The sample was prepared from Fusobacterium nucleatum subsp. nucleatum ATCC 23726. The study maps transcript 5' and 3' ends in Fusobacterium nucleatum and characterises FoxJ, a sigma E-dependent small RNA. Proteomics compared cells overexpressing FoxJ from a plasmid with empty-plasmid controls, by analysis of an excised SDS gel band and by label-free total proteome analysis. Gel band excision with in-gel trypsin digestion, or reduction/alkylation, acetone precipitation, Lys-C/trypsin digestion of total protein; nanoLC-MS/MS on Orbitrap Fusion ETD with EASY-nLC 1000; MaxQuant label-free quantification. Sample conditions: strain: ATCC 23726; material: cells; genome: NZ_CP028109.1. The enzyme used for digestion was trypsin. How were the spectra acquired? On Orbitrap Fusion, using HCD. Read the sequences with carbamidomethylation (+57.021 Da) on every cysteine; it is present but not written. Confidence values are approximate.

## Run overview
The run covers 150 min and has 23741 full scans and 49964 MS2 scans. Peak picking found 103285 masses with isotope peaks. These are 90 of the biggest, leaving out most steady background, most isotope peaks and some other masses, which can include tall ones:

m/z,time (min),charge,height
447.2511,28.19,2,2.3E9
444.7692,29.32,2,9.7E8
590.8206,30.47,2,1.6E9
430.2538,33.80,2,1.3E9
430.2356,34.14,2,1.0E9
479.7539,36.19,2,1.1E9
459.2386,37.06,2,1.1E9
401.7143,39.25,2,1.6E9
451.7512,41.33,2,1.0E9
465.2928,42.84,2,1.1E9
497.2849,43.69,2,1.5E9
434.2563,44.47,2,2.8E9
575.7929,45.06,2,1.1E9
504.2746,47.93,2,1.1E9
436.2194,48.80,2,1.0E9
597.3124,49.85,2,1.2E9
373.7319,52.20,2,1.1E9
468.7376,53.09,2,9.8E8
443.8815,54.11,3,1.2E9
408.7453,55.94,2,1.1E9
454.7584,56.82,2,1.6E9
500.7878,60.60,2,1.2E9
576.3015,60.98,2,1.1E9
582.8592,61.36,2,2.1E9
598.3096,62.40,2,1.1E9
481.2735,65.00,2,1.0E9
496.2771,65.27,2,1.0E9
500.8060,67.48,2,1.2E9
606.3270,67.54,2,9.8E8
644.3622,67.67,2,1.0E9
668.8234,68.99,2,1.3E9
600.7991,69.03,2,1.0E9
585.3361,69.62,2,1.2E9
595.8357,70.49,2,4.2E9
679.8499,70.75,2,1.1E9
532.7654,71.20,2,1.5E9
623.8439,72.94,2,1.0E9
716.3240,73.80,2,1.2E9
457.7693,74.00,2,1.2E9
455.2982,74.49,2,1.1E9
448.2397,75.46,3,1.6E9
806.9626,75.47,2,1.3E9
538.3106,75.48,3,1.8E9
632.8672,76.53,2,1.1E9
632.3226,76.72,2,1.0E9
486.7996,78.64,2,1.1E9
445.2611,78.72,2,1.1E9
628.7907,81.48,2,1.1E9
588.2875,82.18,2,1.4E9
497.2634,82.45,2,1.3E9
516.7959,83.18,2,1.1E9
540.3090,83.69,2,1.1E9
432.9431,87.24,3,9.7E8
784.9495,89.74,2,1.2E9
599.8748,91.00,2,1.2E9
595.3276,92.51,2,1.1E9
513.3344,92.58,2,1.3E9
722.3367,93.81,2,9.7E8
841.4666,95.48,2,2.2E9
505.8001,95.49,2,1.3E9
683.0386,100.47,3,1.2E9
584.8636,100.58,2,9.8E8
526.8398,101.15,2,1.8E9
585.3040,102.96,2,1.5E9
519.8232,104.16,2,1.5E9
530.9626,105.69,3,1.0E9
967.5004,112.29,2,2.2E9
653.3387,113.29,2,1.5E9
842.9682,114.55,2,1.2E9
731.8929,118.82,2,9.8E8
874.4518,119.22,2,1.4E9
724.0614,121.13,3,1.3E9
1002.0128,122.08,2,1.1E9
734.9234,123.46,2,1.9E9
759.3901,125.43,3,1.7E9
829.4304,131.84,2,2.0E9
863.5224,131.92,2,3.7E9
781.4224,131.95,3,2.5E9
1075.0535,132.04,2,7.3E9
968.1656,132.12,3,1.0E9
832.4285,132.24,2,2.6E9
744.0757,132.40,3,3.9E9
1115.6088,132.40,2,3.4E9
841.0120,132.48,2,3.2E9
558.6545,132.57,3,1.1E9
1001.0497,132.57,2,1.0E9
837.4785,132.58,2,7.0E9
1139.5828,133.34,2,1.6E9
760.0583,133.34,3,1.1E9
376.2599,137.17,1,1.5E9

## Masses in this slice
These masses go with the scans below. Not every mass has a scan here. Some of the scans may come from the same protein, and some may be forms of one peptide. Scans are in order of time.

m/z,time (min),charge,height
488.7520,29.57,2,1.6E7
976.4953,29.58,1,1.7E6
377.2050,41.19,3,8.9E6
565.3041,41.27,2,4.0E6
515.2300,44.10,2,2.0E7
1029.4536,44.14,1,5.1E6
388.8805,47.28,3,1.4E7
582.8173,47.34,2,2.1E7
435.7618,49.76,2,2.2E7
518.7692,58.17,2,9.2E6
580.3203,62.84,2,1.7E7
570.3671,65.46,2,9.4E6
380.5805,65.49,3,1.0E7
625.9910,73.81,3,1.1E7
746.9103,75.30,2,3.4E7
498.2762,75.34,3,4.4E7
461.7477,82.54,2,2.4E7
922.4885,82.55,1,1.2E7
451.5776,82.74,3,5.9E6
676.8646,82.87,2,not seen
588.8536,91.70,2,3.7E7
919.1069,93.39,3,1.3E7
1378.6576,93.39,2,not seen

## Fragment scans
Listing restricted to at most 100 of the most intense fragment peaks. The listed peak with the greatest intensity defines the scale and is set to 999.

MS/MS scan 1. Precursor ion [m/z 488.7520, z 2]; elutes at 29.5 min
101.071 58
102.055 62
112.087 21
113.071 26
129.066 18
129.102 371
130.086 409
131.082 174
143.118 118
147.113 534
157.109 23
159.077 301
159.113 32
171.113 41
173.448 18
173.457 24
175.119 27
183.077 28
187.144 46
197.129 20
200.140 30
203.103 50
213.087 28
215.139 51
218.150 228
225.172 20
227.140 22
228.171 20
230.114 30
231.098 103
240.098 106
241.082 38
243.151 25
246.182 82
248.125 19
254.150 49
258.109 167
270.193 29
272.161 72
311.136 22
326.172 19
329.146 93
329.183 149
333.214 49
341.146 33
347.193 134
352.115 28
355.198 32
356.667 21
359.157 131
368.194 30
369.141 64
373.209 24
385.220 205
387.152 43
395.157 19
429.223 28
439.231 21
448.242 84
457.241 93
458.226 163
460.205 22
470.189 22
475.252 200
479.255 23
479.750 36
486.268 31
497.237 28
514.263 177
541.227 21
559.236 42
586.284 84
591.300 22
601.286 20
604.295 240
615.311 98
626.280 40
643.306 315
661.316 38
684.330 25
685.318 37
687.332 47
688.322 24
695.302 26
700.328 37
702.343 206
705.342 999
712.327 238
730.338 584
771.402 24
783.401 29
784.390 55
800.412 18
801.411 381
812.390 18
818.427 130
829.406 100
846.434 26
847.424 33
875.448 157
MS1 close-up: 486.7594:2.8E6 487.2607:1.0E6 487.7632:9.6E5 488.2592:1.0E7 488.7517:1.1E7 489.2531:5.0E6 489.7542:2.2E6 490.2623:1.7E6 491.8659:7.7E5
Annotated peaks: y1+ +K = 147.113 | y2+ +A = 218.150 | y3+ +E = 347.193 | y4+ +Q = 475.252 | y5+ +E = 604.295 | y6+ +T = 705.342 | y7+ +I = 818.427 | y8+ +G = 875.448 | b2+ +TG = 159.077 | b3+ +I = 272.161 | b4+ +T = 373.209 | y1-H2O+ = 129.102 | y1-NH3+ = 130.086 | y2-H2O+ = 200.140 | y3-H2O+ = 329.183 | y4-H2O+ = 457.241 | y4-NH3+ = 458.226 | y5-H2O+ = 586.284 | y6-H2O+ = 687.332 | y6-NH3+ = 688.322 | y7-H2O+ = 800.412 | y8-H2O++ = 429.223 | b3-H2O+ = 254.150 | b4-H2O+ = 355.198 | a2+ = 131.082 | p-H2O++ = 479.750 | int GI-CO = 143.118 | int GI = 171.113 | int IT-CO = 187.144 | int IT-H2O = 197.129 | int TE-CO = 203.103 | int TE-H2O = 213.087 | int IT = 215.139 | int EQ-CO = 230.114 | int TE = 231.098 | int EQ-H2O = 240.098 | int EQ = 258.109 | int QEA-H2O = 311.136 | int QEA = 329.146 | int TEQ-H2O = 341.146 | int TEQ = 359.157 | int EQE-H2O = 369.141 | int EQE = 387.152 | immonium Q = 101.071 | immonium E = 102.055
Proposed peptide: TGITEQEAK, almost certain
From: Pyridine nucleotide-disulfide oxidoreductase (ndh, D5RCL2)
Probably co-isolated: RLDEESVK (2+), giving y2+ = 246.182 | b2+ = 270.193 | y3+ = 333.214 | b3+ = 385.220 | b4+ = 514.263 | y5+ = 591.300 | b5+ = 643.306 | b6+ = 730.338 | b7+ = 829.406

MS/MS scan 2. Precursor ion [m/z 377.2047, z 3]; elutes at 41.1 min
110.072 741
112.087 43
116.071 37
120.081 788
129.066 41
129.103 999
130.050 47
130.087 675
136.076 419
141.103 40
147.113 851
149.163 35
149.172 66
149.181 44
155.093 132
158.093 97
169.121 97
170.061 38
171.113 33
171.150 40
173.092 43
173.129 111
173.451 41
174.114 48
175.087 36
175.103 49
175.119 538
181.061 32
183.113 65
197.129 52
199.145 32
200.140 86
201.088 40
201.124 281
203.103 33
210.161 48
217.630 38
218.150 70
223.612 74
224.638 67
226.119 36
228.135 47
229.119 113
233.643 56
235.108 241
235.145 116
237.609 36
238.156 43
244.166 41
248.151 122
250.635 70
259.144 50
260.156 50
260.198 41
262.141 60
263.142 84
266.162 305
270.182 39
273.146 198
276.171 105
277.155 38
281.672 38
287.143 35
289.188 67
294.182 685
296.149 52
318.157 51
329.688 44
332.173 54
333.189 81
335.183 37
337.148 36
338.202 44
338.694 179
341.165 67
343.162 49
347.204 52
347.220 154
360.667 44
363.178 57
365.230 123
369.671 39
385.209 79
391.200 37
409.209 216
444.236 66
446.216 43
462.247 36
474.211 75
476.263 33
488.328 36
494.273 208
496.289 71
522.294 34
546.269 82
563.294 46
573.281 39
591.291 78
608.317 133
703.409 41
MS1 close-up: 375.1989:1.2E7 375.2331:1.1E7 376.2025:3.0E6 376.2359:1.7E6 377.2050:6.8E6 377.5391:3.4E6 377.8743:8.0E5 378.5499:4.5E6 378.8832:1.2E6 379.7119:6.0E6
Annotated peaks: y1+ +K = 147.113 | y2+ +F = 294.182 | y3+ +D = 409.209 | y4+ +I = 522.294 | b2+ +HK = 266.162 | b3+ +V = 365.230 | b4+ +E = 494.273 | b5+ +N = 608.317 | y1-H2O+ = 129.103 | y1-NH3+ = 130.087 | y2-H2O+ = 276.171 | y2-NH3+ = 277.155 | y3-H2O+ = 391.200 | b2-H2O+ = 248.151 | b3-H2O+ = 347.220 | b3-H2O++ = 174.114 | b4-H2O+ = 476.263 | b5-NH3+ = 591.291 | b5-NH3++ = 296.149 | int NI-CO = 200.140 | int VE-CO = 201.124 | int NI = 228.135 | int VE = 229.119 | int VEN = 343.162 | immonium H = 110.072 | immonium F = 120.081
Proposed peptide: HKVENIDFK, almost certain
From: Pyridine nucleotide-disulfide oxidoreductase (ndh, D5RCL2)

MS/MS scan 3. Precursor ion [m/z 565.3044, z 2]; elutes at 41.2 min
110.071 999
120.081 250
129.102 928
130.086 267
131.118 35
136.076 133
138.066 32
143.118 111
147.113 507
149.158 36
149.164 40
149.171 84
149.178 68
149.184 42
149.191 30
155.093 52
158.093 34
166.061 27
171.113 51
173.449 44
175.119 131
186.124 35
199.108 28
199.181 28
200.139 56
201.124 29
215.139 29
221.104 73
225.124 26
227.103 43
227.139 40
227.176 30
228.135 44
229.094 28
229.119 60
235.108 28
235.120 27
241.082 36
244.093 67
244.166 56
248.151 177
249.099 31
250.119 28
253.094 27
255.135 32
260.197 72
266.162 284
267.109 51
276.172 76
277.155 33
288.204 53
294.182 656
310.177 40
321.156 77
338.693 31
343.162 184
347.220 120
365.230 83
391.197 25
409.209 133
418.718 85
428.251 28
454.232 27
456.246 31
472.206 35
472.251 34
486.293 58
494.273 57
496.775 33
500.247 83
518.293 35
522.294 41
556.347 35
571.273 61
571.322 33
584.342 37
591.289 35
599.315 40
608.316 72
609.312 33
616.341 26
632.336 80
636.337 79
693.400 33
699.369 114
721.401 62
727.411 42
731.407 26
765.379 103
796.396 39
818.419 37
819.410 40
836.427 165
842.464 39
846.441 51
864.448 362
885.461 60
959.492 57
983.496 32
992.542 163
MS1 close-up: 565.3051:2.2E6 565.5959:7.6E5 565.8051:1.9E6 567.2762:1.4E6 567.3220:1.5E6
Same neutral mass as scan 2, at another charge and at about the same time. Shared peaks include that scan's b2+, b3+, b4+, b5+, y1+, y2+, y3+ and y4+.
Annotated peaks: y1+ +K = 147.113 | y2+ +F = 294.182 | y3+ +D = 409.209 | y4+ +I = 522.294 | y5+ +N = 636.337 | y6+ +E = 765.379 | y7+ +V = 864.448 | y8+ +K = 992.542 | y8++ = 496.775 | b2+ +HK = 266.162 | b3+ +V = 365.230 | b4+ +E = 494.273 | b5+ +N = 608.316 | b6+ +I = 721.401 | b7+ +D = 836.427 | b7++ = 418.718 | b8+ +F = 983.496 | y1-H2O+ = 129.102 | y1-NH3+ = 130.086 | y2-H2O+ = 276.172 | y2-NH3+ = 277.155 | y3-H2O+ = 391.197 | y7-H2O+ = 846.441 | b2-H2O+ = 248.151 | b3-H2O+ = 347.220 | b5-NH3+ = 591.289 | b7-H2O+ = 818.419 | int NI-CO = 200.139 | int VE-CO = 201.124 | int NI = 228.135 | int VE = 229.119 | int EN = 244.093 | int VEN = 343.162 | int VENI = 456.246 | int ENID = 472.206 | immonium H = 110.071 | immonium F = 120.081
Proposed peptide: HKVENIDFK, almost certain
From: Pyridine nucleotide-disulfide oxidoreductase (ndh, D5RCL2)

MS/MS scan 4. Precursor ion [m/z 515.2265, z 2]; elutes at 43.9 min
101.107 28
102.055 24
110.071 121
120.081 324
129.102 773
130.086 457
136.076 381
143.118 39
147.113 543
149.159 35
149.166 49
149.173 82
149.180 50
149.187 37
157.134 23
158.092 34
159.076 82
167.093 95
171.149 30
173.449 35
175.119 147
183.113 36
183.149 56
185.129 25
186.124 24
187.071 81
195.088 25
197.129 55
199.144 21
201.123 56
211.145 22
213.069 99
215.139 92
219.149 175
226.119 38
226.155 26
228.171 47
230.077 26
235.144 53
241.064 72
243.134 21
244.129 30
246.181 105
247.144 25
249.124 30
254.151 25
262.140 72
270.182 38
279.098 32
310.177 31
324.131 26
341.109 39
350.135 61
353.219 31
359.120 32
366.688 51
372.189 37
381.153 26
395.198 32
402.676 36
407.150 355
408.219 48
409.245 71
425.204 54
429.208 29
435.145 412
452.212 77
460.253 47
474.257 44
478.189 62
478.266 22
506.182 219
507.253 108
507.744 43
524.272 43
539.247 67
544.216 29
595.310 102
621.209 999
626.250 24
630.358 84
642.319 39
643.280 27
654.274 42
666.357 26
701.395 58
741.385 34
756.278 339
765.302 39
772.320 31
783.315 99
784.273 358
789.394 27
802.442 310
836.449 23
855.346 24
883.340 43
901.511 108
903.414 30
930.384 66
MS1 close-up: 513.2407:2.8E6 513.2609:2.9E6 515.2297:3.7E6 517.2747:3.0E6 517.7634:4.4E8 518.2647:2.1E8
Annotated peaks: y1+ +K = 147.113 | y2+ +D = 262.140 | y3+ +Y = 425.204 | y4+ +N = 539.247 | y5+ +D = 654.274 | y6+ +E = 783.315 | y7+ +F = 930.384 | b2+ +VF = 247.144 | b7+ = 883.340 | y1-H2O+ = 129.102 | y1-NH3+ = 130.086 | y2-H2O+ = 244.129 | y6-H2O+ = 765.302 | a2+ = 219.149 | int EDN-H2O = 341.109 | int EDN = 359.120 | immonium K = 101.107 | immonium E = 102.055 | immonium F = 120.081 | immonium Y = 136.076
Proposed peptide: VFEDNYDK, highly likely
From: Pyridine nucleotide-disulfide oxidoreductase (ndh, D5RCL2)

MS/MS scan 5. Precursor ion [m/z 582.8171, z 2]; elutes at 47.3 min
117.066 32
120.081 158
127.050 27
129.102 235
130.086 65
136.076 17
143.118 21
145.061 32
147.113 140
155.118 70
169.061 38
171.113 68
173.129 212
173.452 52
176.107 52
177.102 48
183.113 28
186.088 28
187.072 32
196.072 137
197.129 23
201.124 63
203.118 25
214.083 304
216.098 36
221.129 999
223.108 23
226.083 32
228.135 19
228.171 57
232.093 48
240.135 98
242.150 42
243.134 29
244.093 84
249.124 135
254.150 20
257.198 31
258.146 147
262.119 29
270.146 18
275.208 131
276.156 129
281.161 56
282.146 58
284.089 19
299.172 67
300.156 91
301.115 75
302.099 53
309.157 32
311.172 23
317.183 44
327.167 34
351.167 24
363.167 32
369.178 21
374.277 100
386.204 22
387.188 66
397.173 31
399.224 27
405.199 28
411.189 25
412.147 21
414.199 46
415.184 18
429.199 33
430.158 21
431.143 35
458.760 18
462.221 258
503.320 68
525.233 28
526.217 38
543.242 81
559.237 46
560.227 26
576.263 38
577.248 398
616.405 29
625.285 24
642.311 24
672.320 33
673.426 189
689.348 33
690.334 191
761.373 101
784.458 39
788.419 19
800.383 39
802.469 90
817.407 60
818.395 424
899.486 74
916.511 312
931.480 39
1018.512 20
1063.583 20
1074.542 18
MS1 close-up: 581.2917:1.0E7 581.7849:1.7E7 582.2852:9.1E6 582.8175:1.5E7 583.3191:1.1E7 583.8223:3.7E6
Annotated peaks: y1+ +K = 147.113 | y2+ +K = 275.208 | y3+ +V = 374.277 | y4+ +E = 503.320 | y5+ +L = 616.405 | y6+ +G = 673.426 | y7+ +E = 802.469 | y8+ +N = 916.511 | y8++ = 458.760 | y9+ +F = 1063.583 | b2+ +TF = 249.124 | b3+ +N = 363.167 | y1-H2O+ = 129.102 | y1-NH3+ = 130.086 | y2-H2O+ = 257.198 | y7-H2O+ = 784.458 | y8-NH3+ = 899.486 | a2+ = 221.129 | int EGL-H2O = 282.146 | int EGL = 300.156 | int NEG = 301.115 | int GLEV = 399.224 | int NEGL = 414.199 | int EGLE = 429.199 | immonium F = 120.081
Proposed peptide: TFNEGLEVKK, almost certain
From: Pyridine nucleotide-disulfide oxidoreductase (ndh, D5RCL2)
Probably co-isolated: GSSLGALNGEEK (2+), giving b2+ = 145.061 | b3+ = 232.093 | y2+ = 276.156 | y3+ = 405.199 | y4+ = 462.221 | y5+ = 576.263 | y6+ = 689.348 | y8+ = 817.407

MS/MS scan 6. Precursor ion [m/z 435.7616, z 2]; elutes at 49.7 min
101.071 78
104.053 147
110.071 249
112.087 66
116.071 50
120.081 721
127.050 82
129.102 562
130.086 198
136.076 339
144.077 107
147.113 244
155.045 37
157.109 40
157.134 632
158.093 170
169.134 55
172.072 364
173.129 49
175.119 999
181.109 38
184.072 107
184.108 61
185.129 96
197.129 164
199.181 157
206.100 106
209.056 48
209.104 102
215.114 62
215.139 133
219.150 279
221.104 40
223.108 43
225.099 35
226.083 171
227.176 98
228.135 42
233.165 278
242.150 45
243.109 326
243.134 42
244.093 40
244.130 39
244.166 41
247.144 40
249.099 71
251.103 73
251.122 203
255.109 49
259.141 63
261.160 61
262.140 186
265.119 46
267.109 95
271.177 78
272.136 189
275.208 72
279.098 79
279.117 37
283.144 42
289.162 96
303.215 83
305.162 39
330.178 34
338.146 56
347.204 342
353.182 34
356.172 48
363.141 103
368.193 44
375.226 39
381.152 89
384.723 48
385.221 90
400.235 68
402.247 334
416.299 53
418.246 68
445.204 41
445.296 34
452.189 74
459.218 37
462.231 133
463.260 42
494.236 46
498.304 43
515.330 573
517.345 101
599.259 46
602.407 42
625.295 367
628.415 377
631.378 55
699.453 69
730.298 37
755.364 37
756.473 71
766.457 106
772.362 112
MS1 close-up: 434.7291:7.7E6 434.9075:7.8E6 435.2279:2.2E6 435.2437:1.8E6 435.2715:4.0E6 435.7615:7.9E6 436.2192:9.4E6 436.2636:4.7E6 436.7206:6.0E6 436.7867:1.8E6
Annotated peaks: y1+ +R = 175.119 | y2+ +N = 289.162 | y3+ +I = 402.247 | y4+ +I = 515.330 | y5+ +I = 628.415 | y6+ +A = 699.453 | y7+ +G = 756.473 | b2+ +NG = 172.072 | b3+ +A = 243.109 | y1-H2O+ = 157.109 | y1-NH3+ = 158.093 | y2-NH3+ = 272.136 | y3-NH3+ = 385.221 | y4-NH3+ = 498.304 | b2-NH3+ = 155.045 | b3-H2O+ = 225.099 | b3-NH3+ = 226.083 | a2+ = 144.077 | a3+ = 215.114 | int GAI = 242.150 | immonium R-NH3 = 112.087
Proposed peptide: NGAIIINR, almost certain
From: Pyridine nucleotide-disulfide oxidoreductase (ndh, D5RCL2)
Probably co-isolated: VFYDATR (2+), giving b2+ = 247.144 | y3+ = 347.204 | y4+ = 462.231 | y5+ = 625.295 | y6+ = 772.362

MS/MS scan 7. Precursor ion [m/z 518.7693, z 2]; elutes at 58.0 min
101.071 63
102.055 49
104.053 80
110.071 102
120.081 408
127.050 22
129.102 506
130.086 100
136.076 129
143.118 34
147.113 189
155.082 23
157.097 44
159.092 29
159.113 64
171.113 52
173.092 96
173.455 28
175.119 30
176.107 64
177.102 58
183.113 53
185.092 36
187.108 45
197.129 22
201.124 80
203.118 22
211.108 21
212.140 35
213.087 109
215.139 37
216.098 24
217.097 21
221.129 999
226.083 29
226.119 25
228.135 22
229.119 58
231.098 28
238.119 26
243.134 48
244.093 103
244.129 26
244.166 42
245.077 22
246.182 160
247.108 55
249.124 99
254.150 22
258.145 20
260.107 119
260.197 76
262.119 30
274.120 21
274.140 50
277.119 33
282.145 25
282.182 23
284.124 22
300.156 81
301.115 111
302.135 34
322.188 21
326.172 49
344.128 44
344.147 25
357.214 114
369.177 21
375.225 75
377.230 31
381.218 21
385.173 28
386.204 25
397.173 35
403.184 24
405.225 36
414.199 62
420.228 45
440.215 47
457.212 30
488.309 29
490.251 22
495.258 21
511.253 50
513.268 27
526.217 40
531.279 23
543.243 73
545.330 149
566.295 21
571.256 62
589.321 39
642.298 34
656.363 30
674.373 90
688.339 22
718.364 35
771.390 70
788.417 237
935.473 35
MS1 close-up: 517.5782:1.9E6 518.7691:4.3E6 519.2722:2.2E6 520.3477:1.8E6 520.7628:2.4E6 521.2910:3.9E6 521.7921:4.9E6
Compared with scan 5, this peptide measures about 128.10 Da lighter. Recurring here: scan 5's b2+ and y1+. Moved by the same mass: scan 5's y3+ to 246.182 (y2+ here), y4+ to 375.225 (y3+ here), y5+ to 488.309 (y4+ here), y6+ to 545.330 (y5+ here), y7+ to 674.373 (y6+ here).
Annotated peaks: y1+ +K = 147.113 | y2+ +V = 246.182 | y3+ +E = 375.225 | y4+ +L = 488.309 | y5+ +G = 545.330 | y6+ +E = 674.373 | y7+ +N = 788.417 | b2+ +TF = 249.124 | y1-H2O+ = 129.102 | y1-NH3+ = 130.086 | y3-H2O+ = 357.214 | y6-H2O+ = 656.363 | y7-NH3+ = 771.390 | a2+ = 221.129 | int GL-CO = 143.118 | int GL = 171.113 | int EV-CO = 201.124 | int EV-H2O = 211.108 | int LE-CO = 215.139 | int NE-CO = 216.098 | int NE-H2O = 226.083 | int EV = 229.119 | int LE = 243.134 | int NE = 244.093 | int FN = 262.119 | int EGL-H2O = 282.145 | int EGL = 300.156 | int NEG = 301.115 | int NEGL = 414.199 | immonium E = 102.055 | immonium F = 120.081
Proposed peptide: TFNEGLEVK, almost certain
From: Pyridine nucleotide-disulfide oxidoreductase (ndh, D5RCL2)

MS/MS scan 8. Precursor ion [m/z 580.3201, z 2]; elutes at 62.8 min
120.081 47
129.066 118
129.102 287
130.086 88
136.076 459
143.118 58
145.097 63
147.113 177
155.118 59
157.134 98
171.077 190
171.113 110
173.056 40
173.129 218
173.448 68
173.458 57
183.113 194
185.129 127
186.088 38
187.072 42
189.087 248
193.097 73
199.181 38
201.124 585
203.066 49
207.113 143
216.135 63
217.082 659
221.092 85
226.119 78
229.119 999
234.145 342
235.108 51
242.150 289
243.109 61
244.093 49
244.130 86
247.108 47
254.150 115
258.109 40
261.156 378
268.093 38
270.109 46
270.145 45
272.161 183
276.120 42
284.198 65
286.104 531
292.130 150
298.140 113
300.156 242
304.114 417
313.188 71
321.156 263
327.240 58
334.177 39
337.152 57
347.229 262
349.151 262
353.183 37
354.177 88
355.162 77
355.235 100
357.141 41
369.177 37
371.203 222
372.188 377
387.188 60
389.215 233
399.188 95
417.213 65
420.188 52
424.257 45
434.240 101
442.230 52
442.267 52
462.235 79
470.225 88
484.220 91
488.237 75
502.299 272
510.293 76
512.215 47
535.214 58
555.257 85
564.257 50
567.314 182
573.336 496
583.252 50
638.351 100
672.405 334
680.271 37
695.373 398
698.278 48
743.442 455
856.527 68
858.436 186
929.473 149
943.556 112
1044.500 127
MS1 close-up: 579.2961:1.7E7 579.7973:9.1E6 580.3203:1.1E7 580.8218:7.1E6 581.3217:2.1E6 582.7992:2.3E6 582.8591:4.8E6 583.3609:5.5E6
Annotated peaks: y1+ +K = 147.113 | y2+ +N = 261.156 | y3+ +Q = 389.215 | y4+ +I = 502.299 | y5+ +A = 573.336 | y6+ +V = 672.405 | y7+ +A = 743.442 | y8+ +L = 856.527 | y9+ +S = 943.556 | b2+ +TD = 217.082 | b3+ +S = 304.114 | b5+ +LA = 488.237 | y1-H2O+ = 129.102 | y1-NH3+ = 130.086 | y2-NH3+ = 244.130 | y3-H2O+ = 371.203 | y3-NH3+ = 372.188 | b3-H2O+ = 286.104 | b4-H2O+ = 399.188 | b5-H2O+ = 470.225 | a2+ = 189.087 | a3+ = 276.120 | int AVA = 242.150 | int SLA-H2O = 254.150 | int SLA = 272.161 | int LAV = 284.198 | int AIQ = 313.188 | int LAVA = 355.235 | int DSLA = 387.188
Proposed peptide: TDSLAVAIQNK, almost certain
From: Pyridine nucleotide-disulfide oxidoreductase (ndh, D5RCL2)
Probably co-isolated: IDAYGAGYISK (2+), giving b2+ = 229.119 | y2+ = 234.145 | b3+ = 300.156 | y3+ = 347.229 | y4+ = 510.293 | y5+ = 567.314 | y6+ = 638.351 | y7+ = 695.373 | y8+ = 858.436 | y9+ = 929.473 | y10+ = 1044.500

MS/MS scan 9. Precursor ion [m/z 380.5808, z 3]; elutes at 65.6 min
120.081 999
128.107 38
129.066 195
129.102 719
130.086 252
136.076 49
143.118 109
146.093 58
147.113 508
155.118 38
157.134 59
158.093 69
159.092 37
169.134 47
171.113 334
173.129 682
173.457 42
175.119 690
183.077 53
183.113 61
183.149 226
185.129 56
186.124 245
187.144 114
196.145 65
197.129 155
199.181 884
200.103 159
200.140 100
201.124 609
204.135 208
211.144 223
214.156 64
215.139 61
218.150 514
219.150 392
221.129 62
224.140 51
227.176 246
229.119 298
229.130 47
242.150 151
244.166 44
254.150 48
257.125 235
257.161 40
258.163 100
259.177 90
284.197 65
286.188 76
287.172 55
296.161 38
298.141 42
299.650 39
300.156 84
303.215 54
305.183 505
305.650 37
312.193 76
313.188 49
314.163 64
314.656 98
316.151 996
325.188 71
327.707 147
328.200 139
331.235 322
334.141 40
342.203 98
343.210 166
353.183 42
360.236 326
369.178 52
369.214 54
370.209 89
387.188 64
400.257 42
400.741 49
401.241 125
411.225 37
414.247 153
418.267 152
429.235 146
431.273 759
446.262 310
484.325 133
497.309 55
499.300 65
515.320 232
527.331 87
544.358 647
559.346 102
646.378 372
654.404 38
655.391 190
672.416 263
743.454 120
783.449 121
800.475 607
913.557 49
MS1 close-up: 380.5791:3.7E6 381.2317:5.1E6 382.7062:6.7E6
Annotated peaks: y1+ +R = 175.119 | y2+ +K = 303.215 | y3+ +G = 360.236 | y4+ +A = 431.273 | y5+ +L = 544.358 | y6+ +Q = 672.416 | y7+ +A = 743.454 | y8+ +G = 800.475 | y8++ = 400.741 | y9+ +L = 913.557 | b2+ +IL = 227.176 | y1-NH3+ = 158.093 | y2-NH3+ = 286.188 | y3-NH3+ = 343.210 | y4-NH3+ = 414.247 | y5-NH3+ = 527.331 | y6-NH3+ = 655.391 | y6-NH3++ = 328.200 | y8-NH3+ = 783.449 | a2+ = 199.181 | int LGA = 242.150 | int GAQ = 257.125 | int AGK = 257.161 | int LLG = 284.197 | int AQL = 313.188 | int LGAQ = 370.209
Proposed peptide: ILLGAQLAGKR, almost certain
From: Pyridine nucleotide-disulfide oxidoreductase (ndh, D5RCL2)

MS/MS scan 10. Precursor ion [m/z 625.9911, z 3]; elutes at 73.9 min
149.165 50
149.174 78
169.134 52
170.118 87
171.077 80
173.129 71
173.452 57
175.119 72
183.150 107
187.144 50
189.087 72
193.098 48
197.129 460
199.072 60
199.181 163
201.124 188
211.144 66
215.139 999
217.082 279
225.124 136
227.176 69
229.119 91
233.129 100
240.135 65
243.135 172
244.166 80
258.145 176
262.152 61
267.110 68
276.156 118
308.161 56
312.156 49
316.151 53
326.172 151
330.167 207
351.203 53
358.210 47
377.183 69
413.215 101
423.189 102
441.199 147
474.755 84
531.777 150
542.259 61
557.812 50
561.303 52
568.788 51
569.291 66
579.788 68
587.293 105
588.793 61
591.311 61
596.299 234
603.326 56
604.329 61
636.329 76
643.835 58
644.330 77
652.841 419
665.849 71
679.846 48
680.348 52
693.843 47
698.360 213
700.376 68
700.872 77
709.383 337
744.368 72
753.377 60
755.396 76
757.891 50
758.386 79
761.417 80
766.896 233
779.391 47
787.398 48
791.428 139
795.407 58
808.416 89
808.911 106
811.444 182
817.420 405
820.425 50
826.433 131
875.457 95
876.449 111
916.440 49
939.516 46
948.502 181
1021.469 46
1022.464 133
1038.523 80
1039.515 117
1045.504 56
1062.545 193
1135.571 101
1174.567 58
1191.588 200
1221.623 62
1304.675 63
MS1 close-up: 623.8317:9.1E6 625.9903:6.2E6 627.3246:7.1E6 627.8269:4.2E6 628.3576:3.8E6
Annotated peaks: y2+ +EK = 276.156 | y3+ +H = 413.215 | y4+ +E = 542.259 | y5+ +R = 698.360 | y6+ +I = 811.444 | y7+ +H = 948.502 | y7++ = 474.755 | y8+ +N = 1062.545 | y8++ = 531.777 | y9+ +E = 1191.588 | y9++ = 596.299 | y10+ +L = 1304.675 | y10++ = 652.841 | y11++ +L = 709.383 | y12++ +D = 766.896 | y13++ +T = 817.420 | b2+ +EI = 243.135 | y2-H2O+ = 258.145 | y5-H2O+ = 680.348 | y9-NH3+ = 1174.567 | y9-H2O++ = 587.293 | y10-H2O++ = 643.835 | y10-NH3++ = 644.330 | y11-H2O++ = 700.376 | y11-NH3++ = 700.872 | y12-H2O++ = 757.891 | y12-NH3++ = 758.386 | y13-H2O++ = 808.416 | y13-NH3++ = 808.911 | b2-H2O+ = 225.124 | b3-H2O+ = 326.172 | b4-H2O+ = 441.199 | a2+ = 215.139 | int LL-CO = 199.181 | int DL-CO = 201.124 | int LL = 227.176 | int DL = 229.119 | int EH = 267.110 | int ITD-H2O = 312.156 | int ITD = 330.167
Proposed peptide: EITDLLENHIREHEK, almost certain
From: Pyridine nucleotide-disulfide oxidoreductase (ndh, D5RCL2)
Probably co-isolated: ESPLASVYSATK (2+), giving b2+ = 217.082 | y5+ = 569.291 | y7+ = 755.396 | y8+ = 826.433 | y9+ = 939.516

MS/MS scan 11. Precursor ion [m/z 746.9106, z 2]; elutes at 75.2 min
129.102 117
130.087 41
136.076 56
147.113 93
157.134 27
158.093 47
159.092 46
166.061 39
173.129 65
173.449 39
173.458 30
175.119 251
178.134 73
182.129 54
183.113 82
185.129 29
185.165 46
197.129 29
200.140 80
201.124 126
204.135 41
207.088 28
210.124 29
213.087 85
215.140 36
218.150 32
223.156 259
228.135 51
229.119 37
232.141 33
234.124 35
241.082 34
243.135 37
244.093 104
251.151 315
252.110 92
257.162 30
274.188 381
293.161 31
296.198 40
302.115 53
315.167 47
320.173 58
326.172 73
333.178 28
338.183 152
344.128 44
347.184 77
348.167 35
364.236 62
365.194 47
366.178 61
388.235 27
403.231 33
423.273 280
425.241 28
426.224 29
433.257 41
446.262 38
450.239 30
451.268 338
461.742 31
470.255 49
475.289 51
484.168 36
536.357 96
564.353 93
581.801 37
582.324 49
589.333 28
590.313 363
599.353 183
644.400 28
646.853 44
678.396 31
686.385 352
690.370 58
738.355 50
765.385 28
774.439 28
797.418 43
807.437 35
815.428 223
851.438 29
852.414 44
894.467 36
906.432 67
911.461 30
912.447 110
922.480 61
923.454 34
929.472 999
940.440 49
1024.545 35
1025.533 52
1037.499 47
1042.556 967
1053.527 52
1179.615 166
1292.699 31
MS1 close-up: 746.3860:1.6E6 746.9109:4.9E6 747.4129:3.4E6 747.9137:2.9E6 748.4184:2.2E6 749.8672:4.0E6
Annotated peaks: y1+ +R = 175.119 | y2+ +V = 274.188 | y3+ +E = 403.231 | y5+ +PV = 599.353 | y6+ +S = 686.385 | y7+ +E = 815.428 | y8+ +N = 929.472 | y9+ +L = 1042.556 | y10+ +H = 1179.615 | y10++ = 590.313 | y11+ +L = 1292.699 | y11++ = 646.853 | y12++ +S = 690.370 | b2+ +IS = 201.124 | b4+ +LH = 451.268 | b5+ +L = 564.353 | b6+ +N = 678.396 | b7+ +E = 807.437 | b8+ +S = 894.467 | y1-NH3+ = 158.093 | y2-NH3+ = 257.162 | y5-NH3+ = 582.324 | y7-H2O+ = 797.418 | y8-H2O+ = 911.461 | y8-NH3+ = 912.447 | y9-H2O+ = 1024.545 | y9-NH3+ = 1025.533 | y10-NH3++ = 581.801 | b2-H2O+ = 183.113 | b3-H2O+ = 296.198 | b4-H2O+ = 433.257 | a2+ = 173.129 | a4+ = 423.273 | a5+ = 536.357 | int PV = 197.129 | int LN-CO = 200.140 | int LH-CO = 223.156 | int LN = 228.135 | int VE = 229.119 | int NE = 244.093 | int LH = 251.151 | int SLH-H2O = 320.173 | int PVE = 326.172 | int SLH = 338.183 | int LHL = 364.236 | int HLN = 365.194 | int PVEV = 425.241
Proposed peptide: ISLHLNESPVEVR, almost certain
From: Pyridine nucleotide-disulfide oxidoreductase (ndh, D5RCL2)

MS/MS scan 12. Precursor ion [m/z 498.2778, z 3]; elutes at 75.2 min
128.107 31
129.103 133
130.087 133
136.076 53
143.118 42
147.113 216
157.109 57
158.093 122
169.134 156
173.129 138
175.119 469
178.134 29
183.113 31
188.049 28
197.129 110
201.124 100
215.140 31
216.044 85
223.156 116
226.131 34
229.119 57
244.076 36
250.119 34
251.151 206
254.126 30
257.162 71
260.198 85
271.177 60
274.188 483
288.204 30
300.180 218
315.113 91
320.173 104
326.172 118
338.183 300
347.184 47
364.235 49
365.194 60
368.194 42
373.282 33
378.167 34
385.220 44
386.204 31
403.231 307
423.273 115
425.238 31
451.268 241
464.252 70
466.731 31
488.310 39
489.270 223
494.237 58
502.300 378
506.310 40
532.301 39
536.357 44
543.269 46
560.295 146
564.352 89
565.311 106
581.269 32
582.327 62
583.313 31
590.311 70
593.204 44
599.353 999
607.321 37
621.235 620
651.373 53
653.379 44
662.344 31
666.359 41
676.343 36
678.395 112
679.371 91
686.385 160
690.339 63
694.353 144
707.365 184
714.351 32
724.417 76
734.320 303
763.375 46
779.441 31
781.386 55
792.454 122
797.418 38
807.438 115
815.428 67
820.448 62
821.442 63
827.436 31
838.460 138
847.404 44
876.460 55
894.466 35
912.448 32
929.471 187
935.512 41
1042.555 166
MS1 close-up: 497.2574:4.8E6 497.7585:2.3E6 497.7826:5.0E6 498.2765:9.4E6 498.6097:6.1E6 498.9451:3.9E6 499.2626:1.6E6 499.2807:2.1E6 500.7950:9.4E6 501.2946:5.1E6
Same neutral mass as scan 11, at another charge and at about the same time. Recurring here: that scan's y2+, y3+, y5+, y6+, y7+, y8+, y9+ and y10++.
Annotated peaks: y1+ +R = 175.119 | y2+ +V = 274.188 | y3+ +E = 403.231 | y4+ +V = 502.300 | y5+ +P = 599.353 | y5++ = 300.180 | y6+ +S = 686.385 | y7+ +E = 815.428 | y8+ +N = 929.471 | y9+ +L = 1042.555 | y10++ +H = 590.311 | b2+ +IS = 201.124 | b4+ +LH = 451.268 | b5+ +L = 564.352 | b6+ +N = 678.395 | b7+ +E = 807.438 | b8+ +S = 894.466 | y1-H2O+ = 157.109 | y1-NH3+ = 158.093 | y2-NH3+ = 257.162 | y3-H2O+ = 385.220 | y3-NH3+ = 386.204 | y5-NH3+ = 582.327 | y7-H2O+ = 797.418 | y8-NH3+ = 912.448 | b2-H2O+ = 183.113 | b8-H2O+ = 876.460 | a2+ = 173.129 | a4+ = 423.273 | a5+ = 536.357 | a7+ = 779.441 | int PV-CO = 169.134 | int PV = 197.129 | int LH-CO = 223.156 | int VE = 229.119 | int LH = 251.151 | int SLH-H2O = 320.173 | int PVE = 326.172 | int SLH = 338.183 | int LHL = 364.235 | int HLN = 365.194 | int PVEV = 425.238 | int HLNE = 494.237
Proposed peptide: ISLHLNESPVEVR, almost certain
From: Pyridine nucleotide-disulfide oxidoreductase (ndh, D5RCL2)
Probably co-isolated: RNAFAFLR (2+), giving y2+ = 288.204 | y4+ = 506.310 | b5+ = 560.295 | y5+ = 653.379 | b6+ = 707.365 | y6+ = 724.417 | b7+ = 820.448 | y7+ = 838.460

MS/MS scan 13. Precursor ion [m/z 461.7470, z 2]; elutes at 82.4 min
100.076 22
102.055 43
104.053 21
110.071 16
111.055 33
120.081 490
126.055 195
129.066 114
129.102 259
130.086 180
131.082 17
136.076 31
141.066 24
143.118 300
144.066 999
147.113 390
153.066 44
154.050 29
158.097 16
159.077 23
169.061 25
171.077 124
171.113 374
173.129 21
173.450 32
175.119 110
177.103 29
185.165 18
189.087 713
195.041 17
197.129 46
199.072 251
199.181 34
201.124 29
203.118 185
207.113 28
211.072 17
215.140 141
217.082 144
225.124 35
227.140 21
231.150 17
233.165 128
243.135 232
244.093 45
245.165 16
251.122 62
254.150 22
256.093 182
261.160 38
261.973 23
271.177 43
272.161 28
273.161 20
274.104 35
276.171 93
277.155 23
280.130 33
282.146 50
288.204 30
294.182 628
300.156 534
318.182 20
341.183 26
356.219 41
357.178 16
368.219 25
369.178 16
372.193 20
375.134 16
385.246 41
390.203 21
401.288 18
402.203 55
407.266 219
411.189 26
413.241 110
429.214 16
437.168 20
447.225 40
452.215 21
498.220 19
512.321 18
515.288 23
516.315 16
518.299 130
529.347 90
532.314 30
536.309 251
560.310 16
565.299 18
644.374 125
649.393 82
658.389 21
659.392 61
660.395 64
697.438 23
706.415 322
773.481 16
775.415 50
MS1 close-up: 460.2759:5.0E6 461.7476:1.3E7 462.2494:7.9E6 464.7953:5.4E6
Annotated peaks: y1+ +K = 147.113 | y2+ +F = 294.182 | y3+ +L = 407.266 | y4+ +E = 536.309 | y5+ +I = 649.393 | y6+ +G = 706.415 | b2+ +DT = 217.082 | b3+ +G = 274.104 | y1-H2O+ = 129.102 | y1-NH3+ = 130.086 | y2-H2O+ = 276.171 | y2-NH3+ = 277.155 | y4-H2O+ = 518.299 | b2-H2O+ = 199.072 | b3-H2O+ = 256.093 | b4-H2O+ = 369.178 | b5-H2O+ = 498.220 | a2+ = 189.087 | int TG-CO = 131.082 | int TG-H2O = 141.066 | int GI-CO = 143.118 | int TG = 159.077 | int GI = 171.113 | int IE-CO = 215.140 | int IE-H2O = 225.124 | int LF-CO = 233.165 | int IE = 243.135 | int TGI-H2O = 254.150 | int LF = 261.160 | int TGI = 272.161 | int GIE-H2O = 282.146 | int GIE = 300.156 | int IEL = 356.219 | int ELF-H2O = 372.193 | int ELF = 390.203 | int GIEL = 413.241 | immonium E = 102.055 | immonium F = 120.081
Proposed peptide: DTGIELFK, almost certain
From: Pyridine nucleotide-disulfide oxidoreductase (ndh, D5RCL2)

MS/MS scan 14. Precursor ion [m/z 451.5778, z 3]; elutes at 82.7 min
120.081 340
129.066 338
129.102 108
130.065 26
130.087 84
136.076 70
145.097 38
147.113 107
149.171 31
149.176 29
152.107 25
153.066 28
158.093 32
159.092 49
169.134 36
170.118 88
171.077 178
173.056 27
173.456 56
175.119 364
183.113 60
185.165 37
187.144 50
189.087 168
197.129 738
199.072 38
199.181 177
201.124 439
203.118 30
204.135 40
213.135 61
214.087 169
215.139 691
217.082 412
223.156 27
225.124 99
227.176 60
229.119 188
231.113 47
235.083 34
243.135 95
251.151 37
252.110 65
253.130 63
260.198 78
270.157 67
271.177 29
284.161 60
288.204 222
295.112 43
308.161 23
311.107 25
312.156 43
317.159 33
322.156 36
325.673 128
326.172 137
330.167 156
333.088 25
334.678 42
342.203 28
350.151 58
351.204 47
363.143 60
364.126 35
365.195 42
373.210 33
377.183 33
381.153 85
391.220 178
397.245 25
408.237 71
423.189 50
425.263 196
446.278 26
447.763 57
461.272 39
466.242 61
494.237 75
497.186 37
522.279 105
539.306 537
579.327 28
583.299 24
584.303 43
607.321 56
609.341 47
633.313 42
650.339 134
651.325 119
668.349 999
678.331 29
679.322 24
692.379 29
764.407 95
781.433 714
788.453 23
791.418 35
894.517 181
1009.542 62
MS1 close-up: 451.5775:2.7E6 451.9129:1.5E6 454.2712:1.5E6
Compared with scan 10, this peptide measures about 523.24 Da lighter. Shared peaks include scan 10's b2+. Shifted by that mass, divided by the ion's charge: scan 10's y5+ to 175.119 (y1+ here), y6+ to 288.204 (y2+ here), y7+ to 425.263 (y3+ here), y7++ to 213.135 (y3++ here), y8+ to 539.306 (y4+ here).
Annotated peaks: y1+ +R = 175.119 | y2+ +I = 288.204 | y3+ +H = 425.263 | y3++ = 213.135 | y4+ +N = 539.306 | y4++ = 270.157 | y5+ +E = 668.349 | y5++ = 334.678 | y6+ +L = 781.433 | y6++ = 391.220 | y7+ +L = 894.517 | y7++ = 447.763 | y8+ +D = 1009.542 | b2+ +EI = 243.135 | y1-NH3+ = 158.093 | y2-NH3+ = 271.177 | y3-NH3+ = 408.237 | y4-NH3+ = 522.279 | y5-H2O+ = 650.339 | y5-NH3+ = 651.325 | y5-H2O++ = 325.673 | y6-NH3+ = 764.407 | b2-H2O+ = 225.124 | b3-H2O+ = 326.172 | a2+ = 215.139 | int TD-CO = 189.087 | int TD-H2O = 199.072 | int LL-CO = 199.181 | int DL-CO = 201.124 | int TD = 217.082 | int HI-CO = 223.156 | int LL = 227.176 | int DL = 229.119 | int HI = 251.151 | int NH = 252.110 | int ITD-H2O = 312.156 | int ITD = 330.167 | int DLL = 342.203 | int ENH-H2O = 363.143 | int NHI = 365.195 | int ENH = 381.153 | int LENH = 494.237
Proposed peptide: EITDLLENHIR, almost certain
From: Pyridine nucleotide-disulfide oxidoreductase (ndh, D5RCL2)

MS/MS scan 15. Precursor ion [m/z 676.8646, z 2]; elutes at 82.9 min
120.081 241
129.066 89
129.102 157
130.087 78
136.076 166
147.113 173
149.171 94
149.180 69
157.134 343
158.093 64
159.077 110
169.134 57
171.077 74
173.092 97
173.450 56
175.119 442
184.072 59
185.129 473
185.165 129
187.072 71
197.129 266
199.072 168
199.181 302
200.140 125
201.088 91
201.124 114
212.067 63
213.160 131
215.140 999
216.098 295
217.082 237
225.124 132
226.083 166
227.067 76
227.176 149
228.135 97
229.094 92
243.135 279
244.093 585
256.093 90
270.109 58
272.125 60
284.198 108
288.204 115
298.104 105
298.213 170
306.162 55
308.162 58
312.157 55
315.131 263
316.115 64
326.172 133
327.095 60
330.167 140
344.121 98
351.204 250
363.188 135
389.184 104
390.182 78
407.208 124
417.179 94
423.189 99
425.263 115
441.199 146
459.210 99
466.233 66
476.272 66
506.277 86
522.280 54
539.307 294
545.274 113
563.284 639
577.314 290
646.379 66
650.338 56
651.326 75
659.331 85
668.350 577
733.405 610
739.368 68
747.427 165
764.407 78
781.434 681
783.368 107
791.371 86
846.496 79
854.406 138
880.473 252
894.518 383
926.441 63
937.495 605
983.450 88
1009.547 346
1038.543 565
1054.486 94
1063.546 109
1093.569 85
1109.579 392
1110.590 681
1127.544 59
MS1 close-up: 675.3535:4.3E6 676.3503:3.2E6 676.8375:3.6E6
The same neutral mass as scan 14, in a different charge state and at about the same time. The peaks in common include that scan's y1+, y2+, y3+, y4+, y5+, y6+, y7+ and y8+.
Annotated peaks: y1+ +R = 175.119 | y2+ +I = 288.204 | y3+ +H = 425.263 | y4+ +N = 539.307 | y5+ +E = 668.350 | y6+ +L = 781.434 | y7+ +L = 894.518 | y8+ +D = 1009.547 | y9+ +T = 1110.590 | b2+ +EI = 243.135 | b4+ +TD = 459.210 | y1-NH3+ = 158.093 | y4-NH3+ = 522.280 | y5-H2O+ = 650.338 | y5-NH3+ = 651.326 | y6-NH3+ = 764.407 | y9-NH3+ = 1093.569 | b2-H2O+ = 225.124 | b3-H2O+ = 326.172 | b4-H2O+ = 441.199 | a2+ = 215.140 | int ITD-H2O = 312.157 | int ITD = 330.167
Proposed peptide: EITDLLENHIR, almost certain
From: Pyridine nucleotide-disulfide oxidoreductase (ndh, D5RCL2)
Probably co-isolated: NEATGFGVAVTMR (2+), giving b2+ = 244.093 | y2+ = 306.162 | b3+ = 315.131 | y3+ = 407.208 | y4+ = 506.277 | y5+ = 577.314 | y7+ = 733.405 | y8+ = 880.473 | y9+ = 937.495 | y10+ = 1038.543 | y11+ = 1109.579

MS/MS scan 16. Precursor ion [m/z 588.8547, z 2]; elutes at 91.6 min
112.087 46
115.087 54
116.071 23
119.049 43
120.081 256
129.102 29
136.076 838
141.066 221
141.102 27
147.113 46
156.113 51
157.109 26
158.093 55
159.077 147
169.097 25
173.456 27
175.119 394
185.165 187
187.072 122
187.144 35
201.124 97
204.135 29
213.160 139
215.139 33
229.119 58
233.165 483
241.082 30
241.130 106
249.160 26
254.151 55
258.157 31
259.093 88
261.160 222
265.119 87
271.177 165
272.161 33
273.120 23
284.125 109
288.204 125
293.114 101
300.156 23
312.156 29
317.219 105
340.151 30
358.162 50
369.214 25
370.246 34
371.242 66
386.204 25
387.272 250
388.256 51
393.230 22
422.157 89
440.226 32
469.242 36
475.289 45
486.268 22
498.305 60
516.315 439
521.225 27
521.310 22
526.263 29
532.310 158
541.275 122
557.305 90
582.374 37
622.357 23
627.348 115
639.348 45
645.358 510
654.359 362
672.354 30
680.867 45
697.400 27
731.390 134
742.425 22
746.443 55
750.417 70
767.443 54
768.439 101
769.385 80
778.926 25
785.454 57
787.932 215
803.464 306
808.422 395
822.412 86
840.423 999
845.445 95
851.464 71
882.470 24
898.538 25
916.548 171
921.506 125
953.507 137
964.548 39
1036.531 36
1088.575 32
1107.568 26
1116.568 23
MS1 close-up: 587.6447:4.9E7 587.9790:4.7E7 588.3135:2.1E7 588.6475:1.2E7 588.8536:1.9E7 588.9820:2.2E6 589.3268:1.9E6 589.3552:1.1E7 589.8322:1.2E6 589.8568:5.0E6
Annotated peaks: y1+ +K = 147.113 | y3+ +GI = 317.219 | y4+ +A = 388.256 | y5+ +S = 475.289 | y8+ +TLG = 746.443 | y9+ +G = 803.464 | y10+ +I = 916.548 | b2+ +LF = 261.160 | b5+ +IGT = 532.310 | y1-H2O+ = 129.102 | y4-H2O+ = 370.246 | y9-H2O+ = 785.454 | y9-H2O++ = 393.230 | y10-H2O+ = 898.538 | a2+ = 233.165 | immonium F = 120.081
Proposed peptide: LFIGTLGSAGIK, almost certain
From: Pyridine nucleotide-disulfide oxidoreductase (ndh, D5RCL2)
Probably co-isolated: ADLTRPADIYEEVIR (3+), giving y1+ = 175.119 | b2+ = 187.072 | y2+ = 288.204 | b3+ = 300.156 | y3+ = 387.272 | y4+ = 516.315 | b5+ = 557.305 | y5+ = 645.358 | b6+ = 654.359 | y6+ = 808.422 | b8+ = 840.423 | y7+ = 921.506 | b9+ = 953.507 | y8+ = 1036.531 | y9+ = 1107.568 | b10+ = 1116.568

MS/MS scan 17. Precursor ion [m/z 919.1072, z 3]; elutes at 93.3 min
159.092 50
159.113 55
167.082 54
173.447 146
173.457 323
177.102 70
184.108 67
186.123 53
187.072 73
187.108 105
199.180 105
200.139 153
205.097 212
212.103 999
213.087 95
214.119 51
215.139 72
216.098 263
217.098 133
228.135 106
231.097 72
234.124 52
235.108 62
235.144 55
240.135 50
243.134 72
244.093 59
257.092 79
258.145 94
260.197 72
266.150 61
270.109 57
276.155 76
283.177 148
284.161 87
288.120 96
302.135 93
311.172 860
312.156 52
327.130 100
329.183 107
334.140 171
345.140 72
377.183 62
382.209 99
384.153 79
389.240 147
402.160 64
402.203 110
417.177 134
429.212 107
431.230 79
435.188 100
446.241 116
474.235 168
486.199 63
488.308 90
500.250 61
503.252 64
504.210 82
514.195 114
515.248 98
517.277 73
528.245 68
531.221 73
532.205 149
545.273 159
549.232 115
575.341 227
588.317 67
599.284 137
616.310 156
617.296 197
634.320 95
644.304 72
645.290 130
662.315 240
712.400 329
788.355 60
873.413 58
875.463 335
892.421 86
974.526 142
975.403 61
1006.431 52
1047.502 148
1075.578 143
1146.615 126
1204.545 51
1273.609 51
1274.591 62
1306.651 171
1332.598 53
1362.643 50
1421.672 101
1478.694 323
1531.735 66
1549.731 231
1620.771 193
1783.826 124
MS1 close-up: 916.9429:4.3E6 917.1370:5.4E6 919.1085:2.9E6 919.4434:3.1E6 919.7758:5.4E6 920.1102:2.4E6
Annotated peaks: y2+ +EK = 276.155 | y3+ +L = 389.240 | y4+ +V = 488.308 | y5+ +S = 575.341 | y6+ +H = 712.400 | y7+ +Y = 875.463 | y8+ +V = 974.526 | y9+ +T = 1075.578 | y10+ +A = 1146.615 | y11+ +C = 1306.651 | y12+ +D = 1421.672 | y13+ +G = 1478.694 | y14+ +A = 1549.731 | y15+ +A = 1620.771 | y16+ +Y = 1783.826 | y16++ = 892.421 | y19++ +PNV = 1047.502 | b2+ +FG = 205.097 | b3+ +E = 334.140 | b4+ +T = 435.188 | b5+ +N = 549.232 | b6+ +I = 662.315 | b8+ +PN = 873.413 | y2-H2O+ = 258.145 | y14-H2O+ = 1531.735 | b4-H2O+ = 417.177 | b5-H2O+ = 531.221 | b5-NH3+ = 532.205 | b6-H2O+ = 644.304 | b6-NH3+ = 645.290 | a2+ = 177.102 | a6+ = 634.320 | int AGD = 244.093 | int GET-H2O = 270.109 | int GET = 288.120 | int PNV = 311.172 | int ETN-H2O = 327.130 | int TNI = 329.183 | int ETN = 345.140 | int NVY = 377.183 | int GETN = 402.160 | int PNVY = 474.235 | int PNVYA = 545.273 | int PNVYAA = 616.310
Proposed peptide: FGETNIPNVYAAGDCATVYHSVLEK, almost certain
From: Pyridine nucleotide-disulfide oxidoreductase (ndh, D5RCL2)

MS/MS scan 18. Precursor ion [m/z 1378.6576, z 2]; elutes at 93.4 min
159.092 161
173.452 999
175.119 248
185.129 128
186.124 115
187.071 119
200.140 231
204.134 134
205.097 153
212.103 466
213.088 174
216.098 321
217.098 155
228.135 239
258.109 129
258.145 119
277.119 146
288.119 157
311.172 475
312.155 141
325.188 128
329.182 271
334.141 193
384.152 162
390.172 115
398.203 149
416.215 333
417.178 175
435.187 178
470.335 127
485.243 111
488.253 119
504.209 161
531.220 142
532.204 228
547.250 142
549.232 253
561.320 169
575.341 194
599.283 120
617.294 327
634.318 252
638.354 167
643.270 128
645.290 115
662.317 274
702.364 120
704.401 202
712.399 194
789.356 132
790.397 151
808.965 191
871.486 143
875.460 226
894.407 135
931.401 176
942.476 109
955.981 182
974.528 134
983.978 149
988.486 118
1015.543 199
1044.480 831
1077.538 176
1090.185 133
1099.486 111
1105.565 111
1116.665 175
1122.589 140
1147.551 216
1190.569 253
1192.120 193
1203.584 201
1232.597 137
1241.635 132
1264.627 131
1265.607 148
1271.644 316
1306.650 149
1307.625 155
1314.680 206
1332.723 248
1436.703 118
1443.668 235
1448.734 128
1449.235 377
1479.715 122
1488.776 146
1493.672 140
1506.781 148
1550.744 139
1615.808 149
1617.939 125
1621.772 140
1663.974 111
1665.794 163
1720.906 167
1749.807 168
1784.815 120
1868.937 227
Annotated peaks: y5+ = 575.341 | y6+ +H = 712.399 | y7+ +Y = 875.460 | y8+ +V = 974.528 | y11+ +CAT = 1306.650 | b2+ +FG = 205.097 | b3+ +E = 334.141 | b4+ +T = 435.187 | b5+ +N = 549.232 | b6+ +I = 662.317 | y2-H2O+ = 258.145 | b4-H2O+ = 417.178 | b5-H2O+ = 531.220 | b5-NH3+ = 532.204 | b6-NH3+ = 645.290 | a6+ = 634.318
Proposed peptide: FGETNIPNVYAAGDCATVYHSVLEK with an M+1 precursor, highly likely
From: Pyridine nucleotide-disulfide oxidoreductase (ndh, D5RCL2)

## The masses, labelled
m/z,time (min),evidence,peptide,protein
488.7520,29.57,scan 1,TGITEQEAK,ndh
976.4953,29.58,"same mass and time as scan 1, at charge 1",TGITEQEAK,ndh
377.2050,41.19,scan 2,HKVENIDFK,ndh
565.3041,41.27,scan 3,HKVENIDFK,ndh
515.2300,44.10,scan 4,VFEDNYDK,ndh
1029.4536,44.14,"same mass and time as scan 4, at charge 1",VFEDNYDK,ndh
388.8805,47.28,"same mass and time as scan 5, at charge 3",TFNEGLEVKK,ndh
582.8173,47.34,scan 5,TFNEGLEVKK,ndh
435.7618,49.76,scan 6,NGAIIINR,ndh
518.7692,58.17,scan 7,TFNEGLEVK,ndh
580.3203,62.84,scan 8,TDSLAVAIQNK,ndh
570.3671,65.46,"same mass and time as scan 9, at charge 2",ILLGAQLAGKR,ndh
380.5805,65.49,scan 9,ILLGAQLAGKR,ndh
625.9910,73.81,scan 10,EITDLLENHIREHEK,ndh
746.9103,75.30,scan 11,ISLHLNESPVEVR,ndh
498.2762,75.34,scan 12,ISLHLNESPVEVR,ndh
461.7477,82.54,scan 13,DTGIELFK,ndh
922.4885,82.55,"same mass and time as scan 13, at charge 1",DTGIELFK,ndh
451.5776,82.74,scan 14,EITDLLENHIR,ndh
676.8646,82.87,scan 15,EITDLLENHIR,ndh
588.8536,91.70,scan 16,LFIGTLGSAGIK,ndh
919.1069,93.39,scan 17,FGETNIPNVYAAGDCATVYHSVLEK,ndh
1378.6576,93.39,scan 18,FGETNIPNVYAAGDCATVYHSVLEK with an M+1 precursor,ndh

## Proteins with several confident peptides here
- Scans 1, 2, 3, 4, 5, 6, 7, 8, 9, 10, 11, 12, 13, 14, 15, 16, 17 and 18: 14 peptides of Pyridine nucleotide-disulfide oxidoreductase (ndh, D5RCL2). These scans cover residues 79-87, 101-108, 136-145, 195-222, 258-298, 325-336, 345-353, 391-401 and 407-417 of its 449 residues.